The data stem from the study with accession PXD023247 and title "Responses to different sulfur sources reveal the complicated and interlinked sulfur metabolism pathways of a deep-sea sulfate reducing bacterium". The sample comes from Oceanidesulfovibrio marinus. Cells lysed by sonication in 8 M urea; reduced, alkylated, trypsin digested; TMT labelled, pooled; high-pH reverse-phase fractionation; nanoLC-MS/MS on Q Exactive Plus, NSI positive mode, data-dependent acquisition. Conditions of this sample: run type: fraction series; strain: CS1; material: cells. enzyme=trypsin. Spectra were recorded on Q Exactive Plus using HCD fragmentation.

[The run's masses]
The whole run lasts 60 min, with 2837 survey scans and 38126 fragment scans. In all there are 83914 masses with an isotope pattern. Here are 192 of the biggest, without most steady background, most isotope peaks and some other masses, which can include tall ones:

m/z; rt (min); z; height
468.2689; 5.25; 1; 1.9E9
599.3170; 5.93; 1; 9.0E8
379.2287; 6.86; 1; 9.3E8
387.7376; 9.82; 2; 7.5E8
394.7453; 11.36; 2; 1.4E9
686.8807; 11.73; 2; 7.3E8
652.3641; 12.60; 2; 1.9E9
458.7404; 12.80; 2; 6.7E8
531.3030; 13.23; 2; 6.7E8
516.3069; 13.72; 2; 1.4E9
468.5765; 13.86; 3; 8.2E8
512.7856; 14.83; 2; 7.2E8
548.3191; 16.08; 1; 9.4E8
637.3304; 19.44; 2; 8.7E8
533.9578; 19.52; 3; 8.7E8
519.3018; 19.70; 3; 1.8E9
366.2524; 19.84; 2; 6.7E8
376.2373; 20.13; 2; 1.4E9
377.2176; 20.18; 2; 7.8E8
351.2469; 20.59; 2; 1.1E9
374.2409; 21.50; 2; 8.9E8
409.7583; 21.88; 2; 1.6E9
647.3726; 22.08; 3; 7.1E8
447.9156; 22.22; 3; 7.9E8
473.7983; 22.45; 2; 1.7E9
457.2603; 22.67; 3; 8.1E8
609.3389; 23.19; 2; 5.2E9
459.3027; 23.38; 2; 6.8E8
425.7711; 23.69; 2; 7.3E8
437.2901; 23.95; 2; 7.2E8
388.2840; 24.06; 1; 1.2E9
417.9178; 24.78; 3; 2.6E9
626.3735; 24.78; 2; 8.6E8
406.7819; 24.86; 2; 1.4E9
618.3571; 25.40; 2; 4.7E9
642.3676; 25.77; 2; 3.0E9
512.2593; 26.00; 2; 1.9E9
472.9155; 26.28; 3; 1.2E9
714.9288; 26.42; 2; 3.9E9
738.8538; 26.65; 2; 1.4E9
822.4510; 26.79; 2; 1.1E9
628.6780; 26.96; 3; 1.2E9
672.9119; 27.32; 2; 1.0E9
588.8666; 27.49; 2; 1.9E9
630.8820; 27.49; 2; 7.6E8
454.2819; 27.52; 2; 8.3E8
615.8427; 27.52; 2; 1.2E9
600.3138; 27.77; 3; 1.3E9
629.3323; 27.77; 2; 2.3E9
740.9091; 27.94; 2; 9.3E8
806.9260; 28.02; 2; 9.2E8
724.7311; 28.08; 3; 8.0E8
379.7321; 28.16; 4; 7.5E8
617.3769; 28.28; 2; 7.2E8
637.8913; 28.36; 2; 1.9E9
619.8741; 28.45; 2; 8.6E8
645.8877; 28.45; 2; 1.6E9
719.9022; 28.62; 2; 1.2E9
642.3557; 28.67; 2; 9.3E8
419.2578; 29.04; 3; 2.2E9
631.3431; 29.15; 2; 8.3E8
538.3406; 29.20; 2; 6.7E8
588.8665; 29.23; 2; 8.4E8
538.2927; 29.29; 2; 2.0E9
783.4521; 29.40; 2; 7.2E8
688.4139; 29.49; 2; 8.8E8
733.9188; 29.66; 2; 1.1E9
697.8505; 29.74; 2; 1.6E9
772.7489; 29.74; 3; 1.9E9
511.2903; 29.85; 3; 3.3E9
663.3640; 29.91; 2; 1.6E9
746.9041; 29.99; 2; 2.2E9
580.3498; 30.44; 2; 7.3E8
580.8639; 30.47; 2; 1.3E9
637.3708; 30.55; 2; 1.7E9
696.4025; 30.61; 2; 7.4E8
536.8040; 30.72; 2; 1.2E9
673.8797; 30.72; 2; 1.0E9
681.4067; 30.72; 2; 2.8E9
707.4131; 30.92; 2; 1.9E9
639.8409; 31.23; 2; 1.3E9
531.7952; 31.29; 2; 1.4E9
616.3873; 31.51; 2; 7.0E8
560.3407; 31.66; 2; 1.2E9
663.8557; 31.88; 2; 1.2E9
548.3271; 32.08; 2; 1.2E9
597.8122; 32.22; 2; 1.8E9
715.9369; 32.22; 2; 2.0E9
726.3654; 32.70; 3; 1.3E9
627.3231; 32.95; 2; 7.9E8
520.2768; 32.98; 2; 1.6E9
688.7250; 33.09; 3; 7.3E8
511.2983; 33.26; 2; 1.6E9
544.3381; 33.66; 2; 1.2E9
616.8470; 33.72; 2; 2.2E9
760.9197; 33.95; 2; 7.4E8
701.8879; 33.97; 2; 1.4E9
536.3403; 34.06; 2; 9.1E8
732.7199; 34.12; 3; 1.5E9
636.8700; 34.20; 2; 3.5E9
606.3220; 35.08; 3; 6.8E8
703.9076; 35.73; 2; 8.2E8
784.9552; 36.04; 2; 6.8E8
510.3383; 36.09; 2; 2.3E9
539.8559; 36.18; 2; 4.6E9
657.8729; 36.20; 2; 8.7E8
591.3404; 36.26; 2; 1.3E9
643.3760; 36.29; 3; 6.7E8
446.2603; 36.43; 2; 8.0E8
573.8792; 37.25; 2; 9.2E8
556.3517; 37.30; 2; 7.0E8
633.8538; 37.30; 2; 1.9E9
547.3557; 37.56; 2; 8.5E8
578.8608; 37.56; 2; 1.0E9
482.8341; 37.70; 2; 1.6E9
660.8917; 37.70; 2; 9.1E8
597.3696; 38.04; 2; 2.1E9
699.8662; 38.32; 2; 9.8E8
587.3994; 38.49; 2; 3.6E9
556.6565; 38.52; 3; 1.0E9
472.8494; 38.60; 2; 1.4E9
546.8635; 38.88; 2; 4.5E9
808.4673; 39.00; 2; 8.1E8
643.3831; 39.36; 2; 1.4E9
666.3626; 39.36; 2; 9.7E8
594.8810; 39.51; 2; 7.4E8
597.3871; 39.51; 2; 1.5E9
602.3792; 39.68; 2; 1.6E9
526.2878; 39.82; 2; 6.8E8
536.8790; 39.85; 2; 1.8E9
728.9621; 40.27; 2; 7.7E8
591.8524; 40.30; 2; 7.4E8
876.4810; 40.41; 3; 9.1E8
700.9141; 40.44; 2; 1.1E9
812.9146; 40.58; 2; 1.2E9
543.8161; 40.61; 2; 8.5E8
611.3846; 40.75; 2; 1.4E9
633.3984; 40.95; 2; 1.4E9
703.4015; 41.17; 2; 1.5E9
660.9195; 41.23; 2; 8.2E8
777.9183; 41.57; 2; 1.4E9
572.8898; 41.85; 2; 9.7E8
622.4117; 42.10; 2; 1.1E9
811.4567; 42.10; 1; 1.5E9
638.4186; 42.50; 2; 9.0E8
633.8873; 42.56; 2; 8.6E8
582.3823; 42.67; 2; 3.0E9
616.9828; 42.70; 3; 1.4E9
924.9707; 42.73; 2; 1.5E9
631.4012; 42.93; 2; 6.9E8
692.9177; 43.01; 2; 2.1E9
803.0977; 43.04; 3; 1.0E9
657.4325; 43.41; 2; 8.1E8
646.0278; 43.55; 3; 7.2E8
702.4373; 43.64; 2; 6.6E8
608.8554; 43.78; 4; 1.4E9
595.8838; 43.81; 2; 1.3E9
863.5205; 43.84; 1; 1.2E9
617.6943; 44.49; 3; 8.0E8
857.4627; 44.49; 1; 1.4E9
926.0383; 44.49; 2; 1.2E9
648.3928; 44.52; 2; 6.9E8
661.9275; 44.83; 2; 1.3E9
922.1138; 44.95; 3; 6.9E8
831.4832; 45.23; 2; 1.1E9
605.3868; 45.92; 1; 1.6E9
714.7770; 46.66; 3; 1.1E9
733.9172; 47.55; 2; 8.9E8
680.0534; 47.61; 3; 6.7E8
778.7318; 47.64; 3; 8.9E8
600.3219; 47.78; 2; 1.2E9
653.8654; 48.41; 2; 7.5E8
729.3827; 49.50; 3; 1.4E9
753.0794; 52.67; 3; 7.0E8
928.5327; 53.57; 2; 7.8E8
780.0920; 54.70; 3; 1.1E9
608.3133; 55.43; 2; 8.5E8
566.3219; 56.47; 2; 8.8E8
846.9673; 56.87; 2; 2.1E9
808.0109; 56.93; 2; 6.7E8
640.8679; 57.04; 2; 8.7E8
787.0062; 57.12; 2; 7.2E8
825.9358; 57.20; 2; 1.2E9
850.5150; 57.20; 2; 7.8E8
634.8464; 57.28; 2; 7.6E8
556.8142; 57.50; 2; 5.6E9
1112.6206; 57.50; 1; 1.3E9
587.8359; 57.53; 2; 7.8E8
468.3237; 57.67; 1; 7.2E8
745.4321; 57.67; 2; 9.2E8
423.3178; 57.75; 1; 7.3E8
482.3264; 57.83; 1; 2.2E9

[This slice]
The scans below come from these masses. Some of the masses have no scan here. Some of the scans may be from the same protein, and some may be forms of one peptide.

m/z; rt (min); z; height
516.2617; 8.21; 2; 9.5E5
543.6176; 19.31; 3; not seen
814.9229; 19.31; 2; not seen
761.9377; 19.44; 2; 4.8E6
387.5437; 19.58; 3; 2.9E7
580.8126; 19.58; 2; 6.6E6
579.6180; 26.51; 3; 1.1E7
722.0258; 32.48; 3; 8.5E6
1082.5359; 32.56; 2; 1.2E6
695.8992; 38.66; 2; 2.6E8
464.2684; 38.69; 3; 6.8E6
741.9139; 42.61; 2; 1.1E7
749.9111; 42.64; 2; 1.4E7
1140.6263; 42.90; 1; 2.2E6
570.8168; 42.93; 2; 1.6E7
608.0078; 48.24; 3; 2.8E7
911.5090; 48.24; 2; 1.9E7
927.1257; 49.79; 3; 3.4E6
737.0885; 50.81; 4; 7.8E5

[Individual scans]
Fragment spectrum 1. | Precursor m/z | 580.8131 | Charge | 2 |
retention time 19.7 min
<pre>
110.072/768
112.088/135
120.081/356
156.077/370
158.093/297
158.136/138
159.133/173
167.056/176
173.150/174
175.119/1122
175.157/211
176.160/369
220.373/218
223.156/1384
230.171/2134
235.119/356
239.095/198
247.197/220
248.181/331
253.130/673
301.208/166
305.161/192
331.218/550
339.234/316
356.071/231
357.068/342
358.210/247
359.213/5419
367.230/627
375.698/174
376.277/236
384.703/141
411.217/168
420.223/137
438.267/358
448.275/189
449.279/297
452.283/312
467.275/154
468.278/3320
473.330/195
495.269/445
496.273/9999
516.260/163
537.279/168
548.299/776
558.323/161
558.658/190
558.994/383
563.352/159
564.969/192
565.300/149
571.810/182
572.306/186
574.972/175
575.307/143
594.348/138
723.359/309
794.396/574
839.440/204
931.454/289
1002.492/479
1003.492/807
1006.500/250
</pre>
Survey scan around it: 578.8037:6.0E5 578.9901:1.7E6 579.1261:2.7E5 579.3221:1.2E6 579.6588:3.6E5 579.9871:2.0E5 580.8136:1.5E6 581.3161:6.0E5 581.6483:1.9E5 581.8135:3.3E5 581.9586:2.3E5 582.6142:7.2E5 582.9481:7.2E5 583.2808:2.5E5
Sequences that fit: {"[TMT6plex]-HAWGSAFR": "85%"}
Fragment assignments: 175.12 -> y(1), 537.28 -> y(5), 723.36 -> y(6), 794.40 -> y(7), 367.23 -> b(1), 438.27 -> b(2), 384.70 -> b(5)(2+), 839.44 -> b(6), 420.22 -> b(6)(2+), 158.09 -> y(1)-17, 305.16 -> y(2)-17, 375.70 -> b(5)-18(2+), 411.22 -> b(6)-18(2+), 339.23 -> a(1), 571.81 -> prec-18(2+), 572.31 -> prec-17(2+), 110.07 -> immonium H, 112.09 -> immonium R-17, 120.08 -> immonium F, 230.17 -> tag ion

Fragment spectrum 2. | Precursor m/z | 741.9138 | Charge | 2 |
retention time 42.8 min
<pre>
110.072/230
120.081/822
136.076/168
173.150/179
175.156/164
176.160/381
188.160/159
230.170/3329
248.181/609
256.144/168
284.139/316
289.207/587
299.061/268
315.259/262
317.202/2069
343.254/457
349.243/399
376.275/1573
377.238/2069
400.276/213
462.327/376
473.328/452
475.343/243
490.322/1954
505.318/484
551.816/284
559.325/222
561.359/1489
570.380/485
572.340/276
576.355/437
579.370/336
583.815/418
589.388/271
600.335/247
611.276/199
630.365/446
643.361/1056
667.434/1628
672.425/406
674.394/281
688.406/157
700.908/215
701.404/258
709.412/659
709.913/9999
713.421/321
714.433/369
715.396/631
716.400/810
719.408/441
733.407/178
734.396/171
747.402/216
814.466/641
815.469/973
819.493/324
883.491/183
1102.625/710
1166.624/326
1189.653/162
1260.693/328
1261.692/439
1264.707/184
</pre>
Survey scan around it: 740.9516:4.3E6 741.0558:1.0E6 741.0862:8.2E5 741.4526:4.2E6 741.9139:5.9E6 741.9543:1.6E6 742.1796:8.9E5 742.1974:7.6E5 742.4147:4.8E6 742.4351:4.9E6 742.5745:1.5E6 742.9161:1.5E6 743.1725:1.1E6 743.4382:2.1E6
Sequences that fit: {"[TMT6plex]-SPWFM[Oxidation]NVK[TMT6plex]": "99%"}
Fragment assignments: 376.28 -> y(1), 475.34 -> y(2), 589.39 -> y(3), 883.49 -> y(5), 1166.62 -> y(7), 583.82 -> y(7)(2+), 317.20 -> b(1), 600.34 -> b(3), 747.40 -> b(4), 672.43 -> y(4)-64, 819.49 -> y(5)-64, 1102.63 -> y(7)-64, 551.82 -> y(7)-64(2+), 289.21 -> a(1), 572.34 -> a(3), 719.41 -> a(4), 709.91 -> prec-64(2+), 120.08 -> immonium F, 230.17 -> tag ion
Likely interfering peptide: [TMT6plex]-IGWEVPPPK[TMT6plex]/2 at m/z 740.95, with 400.28 -> b(2), 473.33 -> y(2), 570.38 -> y(3), 667.43 -> y(4), 715.40 -> b(4), 814.47 -> b(5)

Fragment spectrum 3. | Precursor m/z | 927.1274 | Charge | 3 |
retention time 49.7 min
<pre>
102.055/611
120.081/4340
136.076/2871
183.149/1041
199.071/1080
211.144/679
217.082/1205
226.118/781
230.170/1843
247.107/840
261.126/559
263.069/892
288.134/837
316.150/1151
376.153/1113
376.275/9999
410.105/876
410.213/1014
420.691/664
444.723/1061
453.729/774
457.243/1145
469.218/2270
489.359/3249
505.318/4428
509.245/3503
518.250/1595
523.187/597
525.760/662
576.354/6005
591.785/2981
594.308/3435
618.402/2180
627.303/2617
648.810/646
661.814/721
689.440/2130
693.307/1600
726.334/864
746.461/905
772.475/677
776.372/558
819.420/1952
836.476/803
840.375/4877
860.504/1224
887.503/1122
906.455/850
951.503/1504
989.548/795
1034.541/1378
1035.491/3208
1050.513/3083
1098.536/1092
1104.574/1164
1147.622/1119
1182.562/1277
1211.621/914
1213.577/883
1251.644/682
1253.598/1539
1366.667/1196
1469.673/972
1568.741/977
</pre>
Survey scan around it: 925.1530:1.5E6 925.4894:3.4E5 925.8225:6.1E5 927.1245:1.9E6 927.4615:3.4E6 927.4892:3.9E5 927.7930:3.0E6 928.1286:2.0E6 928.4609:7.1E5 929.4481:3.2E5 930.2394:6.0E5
Sequences that fit: {"[TMT6plex]-GYGSPQSEFASEVLM[Oxidation]DM[Oxidation]LAEK[TMT6plex]": "99%"}
Fragment assignments: 376.28 -> y(1), 505.32 -> y(2), 576.35 -> y(3), 689.44 -> y(4), 836.48 -> y(5), 951.50 -> y(6), 1098.54 -> y(7), 1211.62 -> y(8), 594.31 -> b(4), 819.42 -> b(6), 906.46 -> b(7), 1035.49 -> b(8), 1182.56 -> b(9), 1253.60 -> b(10), 1469.67 -> b(12), 1568.74 -> b(13), 772.48 -> y(5)-64, 887.50 -> y(6)-64, 1034.54 -> y(7)-64, 1147.62 -> y(8)-64, 199.07 -> int SE-18, 217.08 -> int SE, 226.12 -> int PQ, 261.13 -> int LM[Oxidation], 263.07 -> int M[Oxidation]D, 316.15 -> int SEV, 376.15 -> int LM[Oxidation]D, 410.11 -> int M[Oxidation]DM[Oxidation], 523.19 -> int LM[Oxidation]DM[Oxidation], 102.06 -> immonium E, 120.08 -> immonium F, 136.08 -> immonium Y, 230.17 -> tag ion

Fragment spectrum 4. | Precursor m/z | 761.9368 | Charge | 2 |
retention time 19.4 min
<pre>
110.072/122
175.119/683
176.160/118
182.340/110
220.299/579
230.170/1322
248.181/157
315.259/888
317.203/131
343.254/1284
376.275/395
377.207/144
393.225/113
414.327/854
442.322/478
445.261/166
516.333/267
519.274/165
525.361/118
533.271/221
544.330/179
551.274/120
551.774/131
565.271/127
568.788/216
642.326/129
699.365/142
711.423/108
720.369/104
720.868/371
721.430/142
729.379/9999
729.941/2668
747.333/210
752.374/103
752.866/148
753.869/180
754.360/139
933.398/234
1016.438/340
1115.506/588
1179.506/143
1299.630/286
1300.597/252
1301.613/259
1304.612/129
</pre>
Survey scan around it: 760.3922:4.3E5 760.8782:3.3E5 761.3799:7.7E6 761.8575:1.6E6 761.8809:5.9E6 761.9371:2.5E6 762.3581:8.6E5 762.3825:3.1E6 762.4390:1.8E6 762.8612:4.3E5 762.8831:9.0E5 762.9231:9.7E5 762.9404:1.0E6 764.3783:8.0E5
Sequences that fit: {"[TMT6plex]-SQVM[Oxidation]TGNAIK[TMT6plex]": "90%"}
Fragment assignments: 376.28 -> y(1), 317.20 -> b(1), 445.26 -> b(2), 544.33 -> b(3), 516.33 -> a(3), 729.94 -> prec-64(2+), 230.17 -> tag ion
Likely interfering peptide: [TMT6plex]-IVM[Oxidation]GEC[Carbamidomethyl]GHAFR/2 at m/z 761.38, with 175.12 -> y(1), 393.23 -> y(3), 442.32 -> b(2), 747.33 -> y(6), 933.40 -> y(8), 1179.51 -> y(10)

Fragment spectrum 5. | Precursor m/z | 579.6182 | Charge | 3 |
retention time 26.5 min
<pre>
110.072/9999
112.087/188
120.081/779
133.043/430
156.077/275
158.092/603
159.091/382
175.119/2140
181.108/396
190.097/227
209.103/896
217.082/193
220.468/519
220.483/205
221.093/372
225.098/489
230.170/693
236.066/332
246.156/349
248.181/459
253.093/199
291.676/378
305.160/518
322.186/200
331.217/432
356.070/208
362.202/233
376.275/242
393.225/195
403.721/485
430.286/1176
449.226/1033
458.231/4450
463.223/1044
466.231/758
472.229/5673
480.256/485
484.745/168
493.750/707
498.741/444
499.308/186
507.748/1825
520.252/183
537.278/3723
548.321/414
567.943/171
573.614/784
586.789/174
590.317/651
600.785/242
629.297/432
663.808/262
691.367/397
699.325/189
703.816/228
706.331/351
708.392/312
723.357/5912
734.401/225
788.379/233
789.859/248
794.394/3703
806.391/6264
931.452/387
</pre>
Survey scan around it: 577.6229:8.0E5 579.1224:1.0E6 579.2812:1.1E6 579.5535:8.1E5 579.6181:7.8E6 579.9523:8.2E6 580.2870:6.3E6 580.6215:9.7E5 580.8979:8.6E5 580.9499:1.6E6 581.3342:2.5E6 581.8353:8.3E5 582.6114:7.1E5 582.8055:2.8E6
Relative to scan 1, this peptide measures about 576.22 Da heavier. The peaks in common include scan 1's y(1), y(5), y(6) and y(7).
Sequences that fit: {"[TMT6plex]-TVC[Carbamidomethyl]TN[Deamidated]HAWGSAFR": "99%"}
Fragment assignments: 175.12 -> y(1), 322.19 -> y(2), 393.23 -> y(3), 480.26 -> y(4), 537.28 -> y(5), 723.36 -> y(6), 794.39 -> y(7), 931.45 -> y(8), 466.23 -> y(8)(2+), 703.82 -> y(12)(2+), 331.22 -> b(1), 430.29 -> b(2), 590.32 -> b(3), 691.37 -> b(4), 806.39 -> b(5), 472.23 -> b(6)(2+), 507.75 -> b(7)(2+), 600.79 -> b(8)(2+), 629.30 -> b(9)(2+), 158.09 -> y(1)-17, 305.16 -> y(2)-17, 520.25 -> y(5)-17, 706.33 -> y(6)-17, 788.38 -> b(5)-18, 498.74 -> b(7)-18(2+), 663.81 -> b(10)-18(2+), 699.33 -> b(11)-18(2+), 573.61 -> prec-18(3+), 181.11 -> int HA-28, 209.10 -> int HA, 217.08 -> int TN[Deamidated], 225.10 -> int N[Deamidated]H-28, 253.09 -> int N[Deamidated]H, 110.07 -> immonium H, 112.09 -> immonium R-17, 120.08 -> immonium F, 133.04 -> immonium C(cam), 159.09 -> immonium W, 230.17 -> tag ion

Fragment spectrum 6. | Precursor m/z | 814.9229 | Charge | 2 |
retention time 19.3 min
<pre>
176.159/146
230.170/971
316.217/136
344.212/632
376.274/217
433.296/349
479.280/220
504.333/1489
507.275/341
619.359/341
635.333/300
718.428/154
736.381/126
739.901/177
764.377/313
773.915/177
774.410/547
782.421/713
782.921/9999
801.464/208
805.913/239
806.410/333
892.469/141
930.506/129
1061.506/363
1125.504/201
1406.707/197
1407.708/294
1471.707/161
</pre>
Sequences that fit: {"[TMT6plex]-NYQEM[Oxidation]VDAGK[TMT6plex]": "99%"}
Fragment assignments: 376.27 -> y(1), 433.30 -> y(2), 504.33 -> y(3), 619.36 -> y(4), 718.43 -> y(5), 344.21 -> b(1), 507.28 -> b(2), 635.33 -> b(3), 764.38 -> b(4), 1125.50 -> b(7), 801.46 -> y(6)-64, 930.51 -> y(7)-64, 1061.51 -> b(7)-64, 316.22 -> a(1), 479.28 -> a(2), 736.38 -> a(4), 782.92 -> prec-64(2+), 805.91 -> prec-18(2+), 806.41 -> prec-17(2+), 230.17 -> tag ion

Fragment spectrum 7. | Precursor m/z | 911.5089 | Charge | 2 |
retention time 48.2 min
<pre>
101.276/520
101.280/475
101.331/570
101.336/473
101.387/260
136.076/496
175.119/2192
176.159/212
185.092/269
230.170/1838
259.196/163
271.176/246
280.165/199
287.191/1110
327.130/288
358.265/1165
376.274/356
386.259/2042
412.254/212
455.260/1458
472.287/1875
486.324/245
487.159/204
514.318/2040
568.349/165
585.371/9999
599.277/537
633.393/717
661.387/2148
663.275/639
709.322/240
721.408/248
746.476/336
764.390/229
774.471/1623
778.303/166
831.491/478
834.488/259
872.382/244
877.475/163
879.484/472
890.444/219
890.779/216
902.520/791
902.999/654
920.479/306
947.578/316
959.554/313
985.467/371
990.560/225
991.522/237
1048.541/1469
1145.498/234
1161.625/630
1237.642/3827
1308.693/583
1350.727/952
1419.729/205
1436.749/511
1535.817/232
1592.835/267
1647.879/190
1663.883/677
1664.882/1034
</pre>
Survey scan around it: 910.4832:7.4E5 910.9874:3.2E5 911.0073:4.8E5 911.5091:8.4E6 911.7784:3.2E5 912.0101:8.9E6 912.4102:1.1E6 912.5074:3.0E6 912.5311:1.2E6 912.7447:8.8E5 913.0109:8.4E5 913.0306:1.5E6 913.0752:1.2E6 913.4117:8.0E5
Sequences that fit: {"[TMT6plex]-GVQFIGAGYDIPSIR": "99%"}
Fragment assignments: 175.12 -> y(1), 472.29 -> y(4), 585.37 -> y(5), 920.48 -> y(8), 991.52 -> y(9), 1048.54 -> y(10), 1161.63 -> y(11), 1308.69 -> y(12), 1436.75 -> y(13), 1535.82 -> y(14), 287.19 -> b(1), 386.26 -> b(2), 514.32 -> b(3), 661.39 -> b(4), 774.47 -> b(5), 831.49 -> b(6), 959.55 -> b(8), 1237.64 -> b(10), 1350.73 -> b(11), 1647.88 -> b(14), 271.18 -> y(2)-17, 455.26 -> y(4)-17, 568.35 -> y(5)-17, 1419.73 -> y(13)-17, 259.20 -> a(1), 358.27 -> a(2), 486.32 -> a(3), 633.39 -> a(4), 746.48 -> a(5), 903.00 -> prec-17(2+), 185.09 -> int PS, 136.08 -> immonium Y, 230.17 -> tag ion

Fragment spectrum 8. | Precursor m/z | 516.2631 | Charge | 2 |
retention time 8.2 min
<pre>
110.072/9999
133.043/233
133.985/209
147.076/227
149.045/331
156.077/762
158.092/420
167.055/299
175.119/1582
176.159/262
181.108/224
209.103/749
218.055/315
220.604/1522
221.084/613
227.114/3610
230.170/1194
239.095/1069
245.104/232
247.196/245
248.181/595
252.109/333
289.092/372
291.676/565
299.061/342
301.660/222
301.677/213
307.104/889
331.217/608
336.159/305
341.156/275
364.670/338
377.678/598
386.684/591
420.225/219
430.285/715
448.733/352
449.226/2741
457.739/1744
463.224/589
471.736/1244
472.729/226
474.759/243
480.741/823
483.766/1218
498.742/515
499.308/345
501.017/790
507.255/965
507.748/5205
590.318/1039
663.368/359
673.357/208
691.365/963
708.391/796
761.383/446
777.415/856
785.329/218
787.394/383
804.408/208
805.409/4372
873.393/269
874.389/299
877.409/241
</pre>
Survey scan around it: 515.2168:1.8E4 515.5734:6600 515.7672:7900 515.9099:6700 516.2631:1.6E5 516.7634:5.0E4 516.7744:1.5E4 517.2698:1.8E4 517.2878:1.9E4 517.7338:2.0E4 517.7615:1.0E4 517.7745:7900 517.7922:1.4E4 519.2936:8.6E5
Relative to scan 5, the neutral mass is about 705.32 Da lighter. Recurring here: scan 5's b(1), b(2), b(3) and b(4).
Sequences that fit: {"[TMT6plex]-TVC[Carbamidomethyl]TNHA": "99%"}
Fragment assignments: 227.11 -> y(2), 341.16 -> y(3), 331.22 -> b(1), 430.29 -> b(2), 590.32 -> b(3), 691.37 -> b(4), 805.41 -> b(5), 471.74 -> b(6)(2+), 209.10 -> y(2)-18, 673.36 -> b(4)-18, 787.39 -> b(5)-18, 463.22 -> b(6)-17(2+), 663.37 -> a(4), 777.42 -> a(5), 507.26 -> prec-18(2+), 507.75 -> prec-17(2+), 252.11 -> int NH, 110.07 -> immonium H, 133.04 -> immonium C(cam), 230.17 -> tag ion

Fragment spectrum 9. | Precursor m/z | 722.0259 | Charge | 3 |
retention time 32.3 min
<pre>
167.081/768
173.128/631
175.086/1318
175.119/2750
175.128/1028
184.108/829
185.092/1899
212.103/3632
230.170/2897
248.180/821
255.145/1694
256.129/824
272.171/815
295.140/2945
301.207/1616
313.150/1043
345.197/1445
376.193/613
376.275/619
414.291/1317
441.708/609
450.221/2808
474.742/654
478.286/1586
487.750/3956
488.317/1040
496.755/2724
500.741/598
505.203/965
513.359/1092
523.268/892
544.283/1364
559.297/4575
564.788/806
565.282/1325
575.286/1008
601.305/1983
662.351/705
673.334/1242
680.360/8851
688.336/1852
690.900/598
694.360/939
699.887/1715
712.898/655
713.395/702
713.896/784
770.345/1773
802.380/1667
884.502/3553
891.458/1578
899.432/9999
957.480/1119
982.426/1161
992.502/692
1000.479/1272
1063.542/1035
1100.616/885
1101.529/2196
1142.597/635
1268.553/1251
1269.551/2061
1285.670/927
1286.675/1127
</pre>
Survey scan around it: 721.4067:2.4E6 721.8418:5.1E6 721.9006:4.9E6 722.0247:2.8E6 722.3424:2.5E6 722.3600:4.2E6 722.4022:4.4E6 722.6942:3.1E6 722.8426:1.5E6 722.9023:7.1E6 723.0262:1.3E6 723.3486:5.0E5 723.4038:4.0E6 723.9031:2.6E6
Sequences that fit: {"[TMT6plex]-FTW[Oxidation]PNTATTPNSGPAGGSR": "90%"}
Fragment assignments: 175.12 -> y(1), 376.19 -> y(4), 544.28 -> y(6), 601.31 -> y(7), 688.34 -> y(8), 802.38 -> y(9), 899.43 -> y(10), 450.22 -> y(10)(2+), 1000.48 -> y(11), 500.74 -> y(11)(2+), 1101.53 -> y(12), 478.29 -> b(2), 680.36 -> b(3), 891.46 -> b(5), 992.50 -> b(6), 1063.54 -> b(7), 441.71 -> y(10)-17(2+), 662.35 -> b(3)-18, 295.14 -> int PNT-18, 313.15 -> int PNT, 230.17 -> tag ion

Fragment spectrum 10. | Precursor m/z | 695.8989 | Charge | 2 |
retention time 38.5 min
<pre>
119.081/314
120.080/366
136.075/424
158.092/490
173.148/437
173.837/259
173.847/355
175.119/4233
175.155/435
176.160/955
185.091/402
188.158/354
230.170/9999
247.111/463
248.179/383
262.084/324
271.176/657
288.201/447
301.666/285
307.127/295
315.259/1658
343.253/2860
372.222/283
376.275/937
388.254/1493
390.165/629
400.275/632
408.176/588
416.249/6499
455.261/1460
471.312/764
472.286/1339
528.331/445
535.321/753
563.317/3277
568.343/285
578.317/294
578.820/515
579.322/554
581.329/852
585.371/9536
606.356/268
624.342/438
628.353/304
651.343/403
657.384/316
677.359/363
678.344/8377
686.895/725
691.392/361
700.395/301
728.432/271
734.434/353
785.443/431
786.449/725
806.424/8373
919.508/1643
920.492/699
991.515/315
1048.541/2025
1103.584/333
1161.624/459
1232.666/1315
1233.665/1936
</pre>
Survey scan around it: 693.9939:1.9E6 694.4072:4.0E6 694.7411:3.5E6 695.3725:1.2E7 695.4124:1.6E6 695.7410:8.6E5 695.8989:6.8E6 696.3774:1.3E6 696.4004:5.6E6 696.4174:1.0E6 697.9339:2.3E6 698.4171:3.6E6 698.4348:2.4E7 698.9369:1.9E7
Against scan 7, this peptide measures about 431.22 Da lighter. Recurring here: that scan's y(1), y(4), y(5), y(8), y(9) and y(10). Moved by the same mass: that scan's b(5) to 343.25 (b(1) here), b(6) to 400.28 (b(2) here), b(8) to 528.33 (b(4) here), b(10) to 806.42 (b(6) here), b(11) to 919.51 (b(7) here).
Sequences that fit: {"[TMT6plex]-IGAGYDIPSIR": "99%"}
Fragment assignments: 175.12 -> y(1), 288.20 -> y(2), 472.29 -> y(4), 585.37 -> y(5), 700.40 -> y(6), 920.49 -> y(8), 991.52 -> y(9), 1048.54 -> y(10), 343.25 -> b(1), 400.28 -> b(2), 471.31 -> b(3), 528.33 -> b(4), 691.39 -> b(5), 806.42 -> b(6), 919.51 -> b(7), 1103.58 -> b(9), 158.09 -> y(1)-17, 271.18 -> y(2)-17, 455.26 -> y(4)-17, 568.34 -> y(5)-17, 315.26 -> a(1), 686.90 -> prec-18(2+), 185.09 -> int PS, 136.08 -> immonium Y, 230.17 -> tag ion

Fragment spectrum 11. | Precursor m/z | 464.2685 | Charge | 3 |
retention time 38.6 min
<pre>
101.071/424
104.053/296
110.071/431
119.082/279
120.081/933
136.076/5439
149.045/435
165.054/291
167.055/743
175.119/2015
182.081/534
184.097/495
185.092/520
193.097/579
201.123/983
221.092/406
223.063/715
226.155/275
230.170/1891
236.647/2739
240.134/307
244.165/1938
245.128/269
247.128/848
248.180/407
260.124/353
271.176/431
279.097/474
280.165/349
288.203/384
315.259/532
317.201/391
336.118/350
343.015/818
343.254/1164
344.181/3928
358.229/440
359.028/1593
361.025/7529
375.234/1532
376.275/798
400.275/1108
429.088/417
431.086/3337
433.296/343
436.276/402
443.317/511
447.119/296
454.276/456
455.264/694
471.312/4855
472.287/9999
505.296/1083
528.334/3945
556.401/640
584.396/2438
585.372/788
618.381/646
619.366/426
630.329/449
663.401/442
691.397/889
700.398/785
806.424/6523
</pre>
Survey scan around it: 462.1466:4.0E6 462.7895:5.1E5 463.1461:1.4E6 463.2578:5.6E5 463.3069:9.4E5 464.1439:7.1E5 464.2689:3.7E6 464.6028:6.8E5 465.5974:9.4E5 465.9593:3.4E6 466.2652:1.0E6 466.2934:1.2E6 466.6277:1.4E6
Same neutral mass as scan 10, at another charge and at about the same time. The peaks in common include that scan's b(4), b(5), b(6), y(1), y(2), y(4), y(5) and y(6).
Sequences that fit: {"[TMT6plex]-IGAGYDIPSIR": "99%"}
Fragment assignments: 175.12 -> y(1), 288.20 -> y(2), 375.23 -> y(3), 472.29 -> y(4), 236.65 -> y(4)(2+), 585.37 -> y(5), 700.40 -> y(6), 343.25 -> b(1), 400.28 -> b(2), 471.31 -> b(3), 528.33 -> b(4), 691.40 -> b(5), 806.42 -> b(6), 271.18 -> y(2)-17, 454.28 -> y(4)-18, 455.26 -> y(4)-17, 315.26 -> a(1), 443.32 -> a(3), 663.40 -> a(5), 185.09 -> int PS, 193.10 -> int GY-28, 201.12 -> int SI, 221.09 -> int GY, 279.10 -> int YD, 336.12 -> int GYD, 136.08 -> immonium Y, 230.17 -> tag ion

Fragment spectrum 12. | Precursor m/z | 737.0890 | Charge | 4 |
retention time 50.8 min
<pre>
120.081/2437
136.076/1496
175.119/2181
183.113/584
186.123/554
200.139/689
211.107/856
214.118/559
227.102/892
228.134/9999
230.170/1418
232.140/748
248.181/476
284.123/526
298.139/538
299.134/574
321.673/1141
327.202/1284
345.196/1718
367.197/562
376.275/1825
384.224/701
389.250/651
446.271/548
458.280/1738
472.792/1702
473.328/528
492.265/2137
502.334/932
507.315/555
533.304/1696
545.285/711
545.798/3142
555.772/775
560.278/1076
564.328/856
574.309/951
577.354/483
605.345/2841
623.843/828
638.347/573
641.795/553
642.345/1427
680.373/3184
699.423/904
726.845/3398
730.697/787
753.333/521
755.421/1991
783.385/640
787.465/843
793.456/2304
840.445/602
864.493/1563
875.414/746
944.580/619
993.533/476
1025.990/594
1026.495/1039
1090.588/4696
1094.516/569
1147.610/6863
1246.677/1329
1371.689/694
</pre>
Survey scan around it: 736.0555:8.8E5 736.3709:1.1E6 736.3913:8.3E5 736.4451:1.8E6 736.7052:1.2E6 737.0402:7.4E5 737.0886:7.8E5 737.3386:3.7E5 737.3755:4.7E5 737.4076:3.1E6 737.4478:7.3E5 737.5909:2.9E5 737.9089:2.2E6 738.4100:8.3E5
Sequences that fit: {"[TMT6plex]-AM[Oxidation]ESDWTC[Carbamidomethyl]DHGPYSEFGDLLTLR": "60%"}
Fragment assignments: 175.12 -> y(1), 389.25 -> y(3), 502.33 -> y(4), 787.47 -> y(7), 186.12 -> y(3)-18(2+), 120.08 -> immonium F, 136.08 -> immonium Y, 230.17 -> tag ion

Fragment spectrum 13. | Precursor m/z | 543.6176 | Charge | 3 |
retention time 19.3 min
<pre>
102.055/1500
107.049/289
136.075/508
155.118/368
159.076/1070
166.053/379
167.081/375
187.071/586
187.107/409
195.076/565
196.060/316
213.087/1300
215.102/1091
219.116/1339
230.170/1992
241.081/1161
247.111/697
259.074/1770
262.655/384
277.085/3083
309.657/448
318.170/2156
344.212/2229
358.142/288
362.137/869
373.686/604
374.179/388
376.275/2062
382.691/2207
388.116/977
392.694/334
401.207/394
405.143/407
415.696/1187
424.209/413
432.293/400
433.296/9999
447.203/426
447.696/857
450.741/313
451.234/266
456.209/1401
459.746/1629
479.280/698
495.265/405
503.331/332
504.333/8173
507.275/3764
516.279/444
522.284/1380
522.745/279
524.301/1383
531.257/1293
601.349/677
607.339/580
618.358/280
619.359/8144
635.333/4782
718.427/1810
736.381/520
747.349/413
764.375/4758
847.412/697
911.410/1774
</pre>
Same neutral mass as scan 6, at another charge and at about the same time. Shared peaks include scan 6's b(2), b(3), b(4), y(1), y(2), y(3), y(4) and y(5).
Sequences that fit: {"[TMT6plex]-NYQEM[Oxidation]VDAGK[TMT6plex]": "99%"}
Fragment assignments: 376.28 -> y(1), 433.30 -> y(2), 504.33 -> y(3), 619.36 -> y(4), 718.43 -> y(5), 344.21 -> b(1), 507.28 -> b(2), 635.33 -> b(3), 764.38 -> b(4), 911.41 -> b(5), 601.35 -> y(4)-18, 747.35 -> b(4)-17, 847.41 -> b(5)-64, 479.28 -> a(2), 607.34 -> a(3), 736.38 -> a(4), 522.28 -> prec-64(3+), 159.08 -> int DA-28, 187.07 -> int DA, 187.11 -> int VD-28, 215.10 -> int VD, 219.12 -> int M[Oxidation]V-28, 247.11 -> int M[Oxidation]V, 259.07 -> int EM[Oxidation]-18, 277.09 -> int EM[Oxidation], 362.14 -> int M[Oxidation]VD, 405.14 -> int QEM[Oxidation], 102.06 -> immonium E, 136.08 -> immonium Y, 230.17 -> tag ion

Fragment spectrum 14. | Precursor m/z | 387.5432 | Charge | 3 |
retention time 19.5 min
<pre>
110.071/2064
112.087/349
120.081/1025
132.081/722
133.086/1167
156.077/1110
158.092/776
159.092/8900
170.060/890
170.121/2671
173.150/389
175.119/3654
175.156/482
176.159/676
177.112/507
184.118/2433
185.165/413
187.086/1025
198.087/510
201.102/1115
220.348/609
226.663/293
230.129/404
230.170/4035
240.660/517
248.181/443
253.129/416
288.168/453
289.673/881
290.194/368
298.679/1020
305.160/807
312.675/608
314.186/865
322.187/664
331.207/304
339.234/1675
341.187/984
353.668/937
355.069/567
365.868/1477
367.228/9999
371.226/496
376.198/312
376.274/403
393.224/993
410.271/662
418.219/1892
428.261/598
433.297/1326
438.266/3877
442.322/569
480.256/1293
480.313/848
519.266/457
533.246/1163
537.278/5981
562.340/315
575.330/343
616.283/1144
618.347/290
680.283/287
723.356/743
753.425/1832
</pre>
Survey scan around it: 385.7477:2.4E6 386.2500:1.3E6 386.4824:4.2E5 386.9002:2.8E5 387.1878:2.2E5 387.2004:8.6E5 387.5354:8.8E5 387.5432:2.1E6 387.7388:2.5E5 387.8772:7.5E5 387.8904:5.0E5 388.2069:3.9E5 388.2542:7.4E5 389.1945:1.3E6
The same neutral mass as scan 1, at another charge and at about the same time. The peaks in common include that scan's b(1), b(2), y(1), y(5) and y(6).
Sequences that fit: {"[TMT6plex]-HAWGSAFR": "99%"}
Fragment assignments: 175.12 -> y(1), 322.19 -> y(2), 393.22 -> y(3), 480.26 -> y(4), 537.28 -> y(5), 723.36 -> y(6), 367.23 -> b(1), 184.12 -> b(1)(2+), 438.27 -> b(2), 312.68 -> b(3)(2+), 341.19 -> b(4)(2+), 158.09 -> y(1)-17, 305.16 -> y(2)-17, 376.20 -> y(3)-17, 519.27 -> y(5)-18, 353.67 -> y(6)-17(2+), 339.23 -> a(1), 410.27 -> a(2), 110.07 -> immonium H, 112.09 -> immonium R-17, 120.08 -> immonium F, 159.09 -> immonium W, 230.17 -> tag ion

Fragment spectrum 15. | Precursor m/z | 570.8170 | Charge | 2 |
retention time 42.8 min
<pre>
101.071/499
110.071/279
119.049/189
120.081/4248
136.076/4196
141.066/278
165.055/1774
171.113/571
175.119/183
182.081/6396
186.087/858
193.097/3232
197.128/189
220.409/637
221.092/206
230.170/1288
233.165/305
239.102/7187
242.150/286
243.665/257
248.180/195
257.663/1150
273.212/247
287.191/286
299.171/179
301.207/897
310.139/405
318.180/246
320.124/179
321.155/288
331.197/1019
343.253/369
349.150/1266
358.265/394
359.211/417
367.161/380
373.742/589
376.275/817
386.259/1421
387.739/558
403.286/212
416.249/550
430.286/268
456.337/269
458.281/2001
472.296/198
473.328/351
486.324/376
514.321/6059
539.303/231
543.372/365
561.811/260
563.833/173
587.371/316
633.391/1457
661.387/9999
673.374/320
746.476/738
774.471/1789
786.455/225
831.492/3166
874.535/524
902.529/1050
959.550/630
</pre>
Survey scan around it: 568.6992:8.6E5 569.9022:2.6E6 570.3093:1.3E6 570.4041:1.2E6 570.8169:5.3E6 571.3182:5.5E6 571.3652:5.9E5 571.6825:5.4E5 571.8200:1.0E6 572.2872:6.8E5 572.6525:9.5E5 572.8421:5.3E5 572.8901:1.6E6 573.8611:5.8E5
Relative to scan 7, the neutral mass is about 681.38 Da lighter. Recurring here: that scan's b(1), b(2), b(3), b(4), b(5), b(6) and b(8). Shifted by that mass: scan 7's y(8) to 239.10 (y(2) here), y(9) to 310.14 (y(3) here), y(10) to 367.16 (y(4) here).
Sequences that fit: {"[TMT6plex]-GVQFIGAGY": "99%"}
Fragment assignments: 182.08 -> y(1), 239.10 -> y(2), 310.14 -> y(3), 367.16 -> y(4), 287.19 -> b(1), 386.26 -> b(2), 514.32 -> b(3), 661.39 -> b(4), 774.47 -> b(5), 831.49 -> b(6), 902.53 -> b(7), 959.55 -> b(8), 221.09 -> y(2)-18, 349.15 -> y(4)-18, 358.27 -> a(2), 486.32 -> a(3), 633.39 -> a(4), 746.48 -> a(5), 874.54 -> a(7), 561.81 -> prec-18(2+), 171.11 -> int IG, 186.09 -> int GAG, 242.15 -> int IGA, 299.17 -> int IGAG, 318.18 -> int FIG, 101.07 -> immonium Q, 120.08 -> immonium F, 136.08 -> immonium Y, 230.17 -> tag ion

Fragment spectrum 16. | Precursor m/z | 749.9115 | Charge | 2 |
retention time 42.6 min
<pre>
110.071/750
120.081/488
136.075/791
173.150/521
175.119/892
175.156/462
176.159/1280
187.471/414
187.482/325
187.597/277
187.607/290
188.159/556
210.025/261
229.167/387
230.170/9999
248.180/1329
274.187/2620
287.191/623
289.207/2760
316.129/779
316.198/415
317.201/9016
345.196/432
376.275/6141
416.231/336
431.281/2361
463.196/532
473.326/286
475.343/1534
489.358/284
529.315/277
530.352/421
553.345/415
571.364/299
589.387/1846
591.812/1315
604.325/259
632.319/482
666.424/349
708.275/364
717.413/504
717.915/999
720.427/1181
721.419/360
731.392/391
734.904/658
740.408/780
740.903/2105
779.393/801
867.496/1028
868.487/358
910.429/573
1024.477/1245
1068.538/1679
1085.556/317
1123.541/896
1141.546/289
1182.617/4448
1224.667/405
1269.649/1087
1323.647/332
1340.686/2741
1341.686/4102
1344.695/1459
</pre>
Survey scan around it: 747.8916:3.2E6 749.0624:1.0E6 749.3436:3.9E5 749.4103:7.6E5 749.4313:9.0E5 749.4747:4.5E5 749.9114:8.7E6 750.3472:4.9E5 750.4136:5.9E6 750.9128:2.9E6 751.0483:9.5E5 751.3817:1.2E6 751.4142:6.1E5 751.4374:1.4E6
Against scan 2, the neutral mass is about 16.00 Da heavier. Shared peaks include scan 2's b(1), y(1), y(2) and y(3). Shifted by that mass, divided by the ion's charge: scan 2's y(7) to 1182.62, y(7)(2+) to 591.81.
Sequences that fit: {"[TMT6plex]-SPW[Dioxidation]FMNVK[TMT6plex]": "90%"}
Fragment assignments: 376.28 -> y(1), 475.34 -> y(2), 589.39 -> y(3), 720.43 -> y(4), 867.50 -> y(5), 1085.56 -> y(6), 1182.62 -> y(7), 591.81 -> y(7)(2+), 317.20 -> b(1), 632.32 -> b(3), 779.39 -> b(4), 910.43 -> b(5), 1024.48 -> b(6), 1123.54 -> b(7), 1068.54 -> y(6)-17, 289.21 -> a(1), 604.33 -> a(3), 740.90 -> prec-18(2+), 316.13 -> int PW[Dioxidation], 463.20 -> int PW[Dioxidation]F, 708.28 -> int PW[Dioxidation]FMN, 120.08 -> immonium F, 230.17 -> tag ion

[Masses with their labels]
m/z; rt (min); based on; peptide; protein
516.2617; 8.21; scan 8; [TMT6plex]-TVC[Carbamidomethyl]TNHA; 2Fe-2S iron-sulfur cluster binding domain-containing protein (A0ABX6NH41)
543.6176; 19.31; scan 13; [TMT6plex]-NYQEM[Oxidation]VDAGK[TMT6plex]; 2Fe-2S iron-sulfur cluster binding domain-containing protein (A0ABX6NH41)
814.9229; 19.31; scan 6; [TMT6plex]-NYQEM[Oxidation]VDAGK[TMT6plex]; 2Fe-2S iron-sulfur cluster binding domain-containing protein (A0ABX6NH41)
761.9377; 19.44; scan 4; [TMT6plex]-SQVM[Oxidation]TGNAIK[TMT6plex]; 2Fe-2S iron-sulfur cluster binding domain-containing protein (A0ABX6NH41)
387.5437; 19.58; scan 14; [TMT6plex]-HAWGSAFR; 2Fe-2S iron-sulfur cluster binding domain-containing protein (A0ABX6NH41)
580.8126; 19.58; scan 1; [TMT6plex]-HAWGSAFR; 2Fe-2S iron-sulfur cluster binding domain-containing protein (A0ABX6NH41)
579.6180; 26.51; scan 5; [TMT6plex]-TVC[Carbamidomethyl]TN[Deamidated]HAWGSAFR; 2Fe-2S iron-sulfur cluster binding domain-containing protein (A0ABX6NH41)
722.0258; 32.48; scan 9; [TMT6plex]-FTW[Oxidation]PNTATTPNSGPAGGSR; 2Fe-2S iron-sulfur cluster binding domain-containing protein (A0ABX6NH41)
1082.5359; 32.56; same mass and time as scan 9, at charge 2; [TMT6plex]-FTW[Oxidation]PNTATTPNSGPAGGSR; 2Fe-2S iron-sulfur cluster binding domain-containing protein (A0ABX6NH41)
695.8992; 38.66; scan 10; [TMT6plex]-IGAGYDIPSIR; 2Fe-2S iron-sulfur cluster binding domain-containing protein (A0ABX6NH41)
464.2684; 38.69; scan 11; [TMT6plex]-IGAGYDIPSIR; 2Fe-2S iron-sulfur cluster binding domain-containing protein (A0ABX6NH41)
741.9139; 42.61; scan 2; [TMT6plex]-SPWFM[Oxidation]NVK[TMT6plex]; 2Fe-2S iron-sulfur cluster binding domain-containing protein (A0ABX6NH41)
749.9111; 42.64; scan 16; [TMT6plex]-SPW[Dioxidation]FMNVK[TMT6plex]; 2Fe-2S iron-sulfur cluster binding domain-containing protein (A0ABX6NH41)
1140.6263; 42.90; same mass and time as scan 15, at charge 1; [TMT6plex]-GVQFIGAGY; 2Fe-2S iron-sulfur cluster binding domain-containing protein (A0ABX6NH41)
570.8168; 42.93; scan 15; [TMT6plex]-GVQFIGAGY; 2Fe-2S iron-sulfur cluster binding domain-containing protein (A0ABX6NH41)
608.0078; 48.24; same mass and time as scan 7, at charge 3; [TMT6plex]-GVQFIGAGYDIPSIR; 2Fe-2S iron-sulfur cluster binding domain-containing protein (A0ABX6NH41)
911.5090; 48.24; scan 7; [TMT6plex]-GVQFIGAGYDIPSIR; 2Fe-2S iron-sulfur cluster binding domain-containing protein (A0ABX6NH41)
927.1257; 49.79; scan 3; [TMT6plex]-GYGSPQSEFASEVLM[Oxidation]DM[Oxidation]LAEK[TMT6plex]; 2Fe-2S iron-sulfur cluster binding domain-containing protein (A0ABX6NH41)
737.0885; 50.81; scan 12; [TMT6plex]-AM[Oxidation]ESDWTC[Carbamidomethyl]DHGPYSEFGDLLTLR (uncertain); 2Fe-2S iron-sulfur cluster binding domain-containing protein (A0ABX6NH41), if the peptide is right

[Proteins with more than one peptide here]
- Scans 1, 2, 3, 4, 5, 6, 7, 8, 9, 10, 11, 13, 14, 15 and 16: 11 peptides of 2Fe-2S iron-sulfur cluster binding domain-containing protein (E8L03_11880, A0ABX6NH41). These scans cover residues 461-468, 502-516, 521-554, 681-709 and 728-737 of its 907 residues. Scan 12 may belong here too.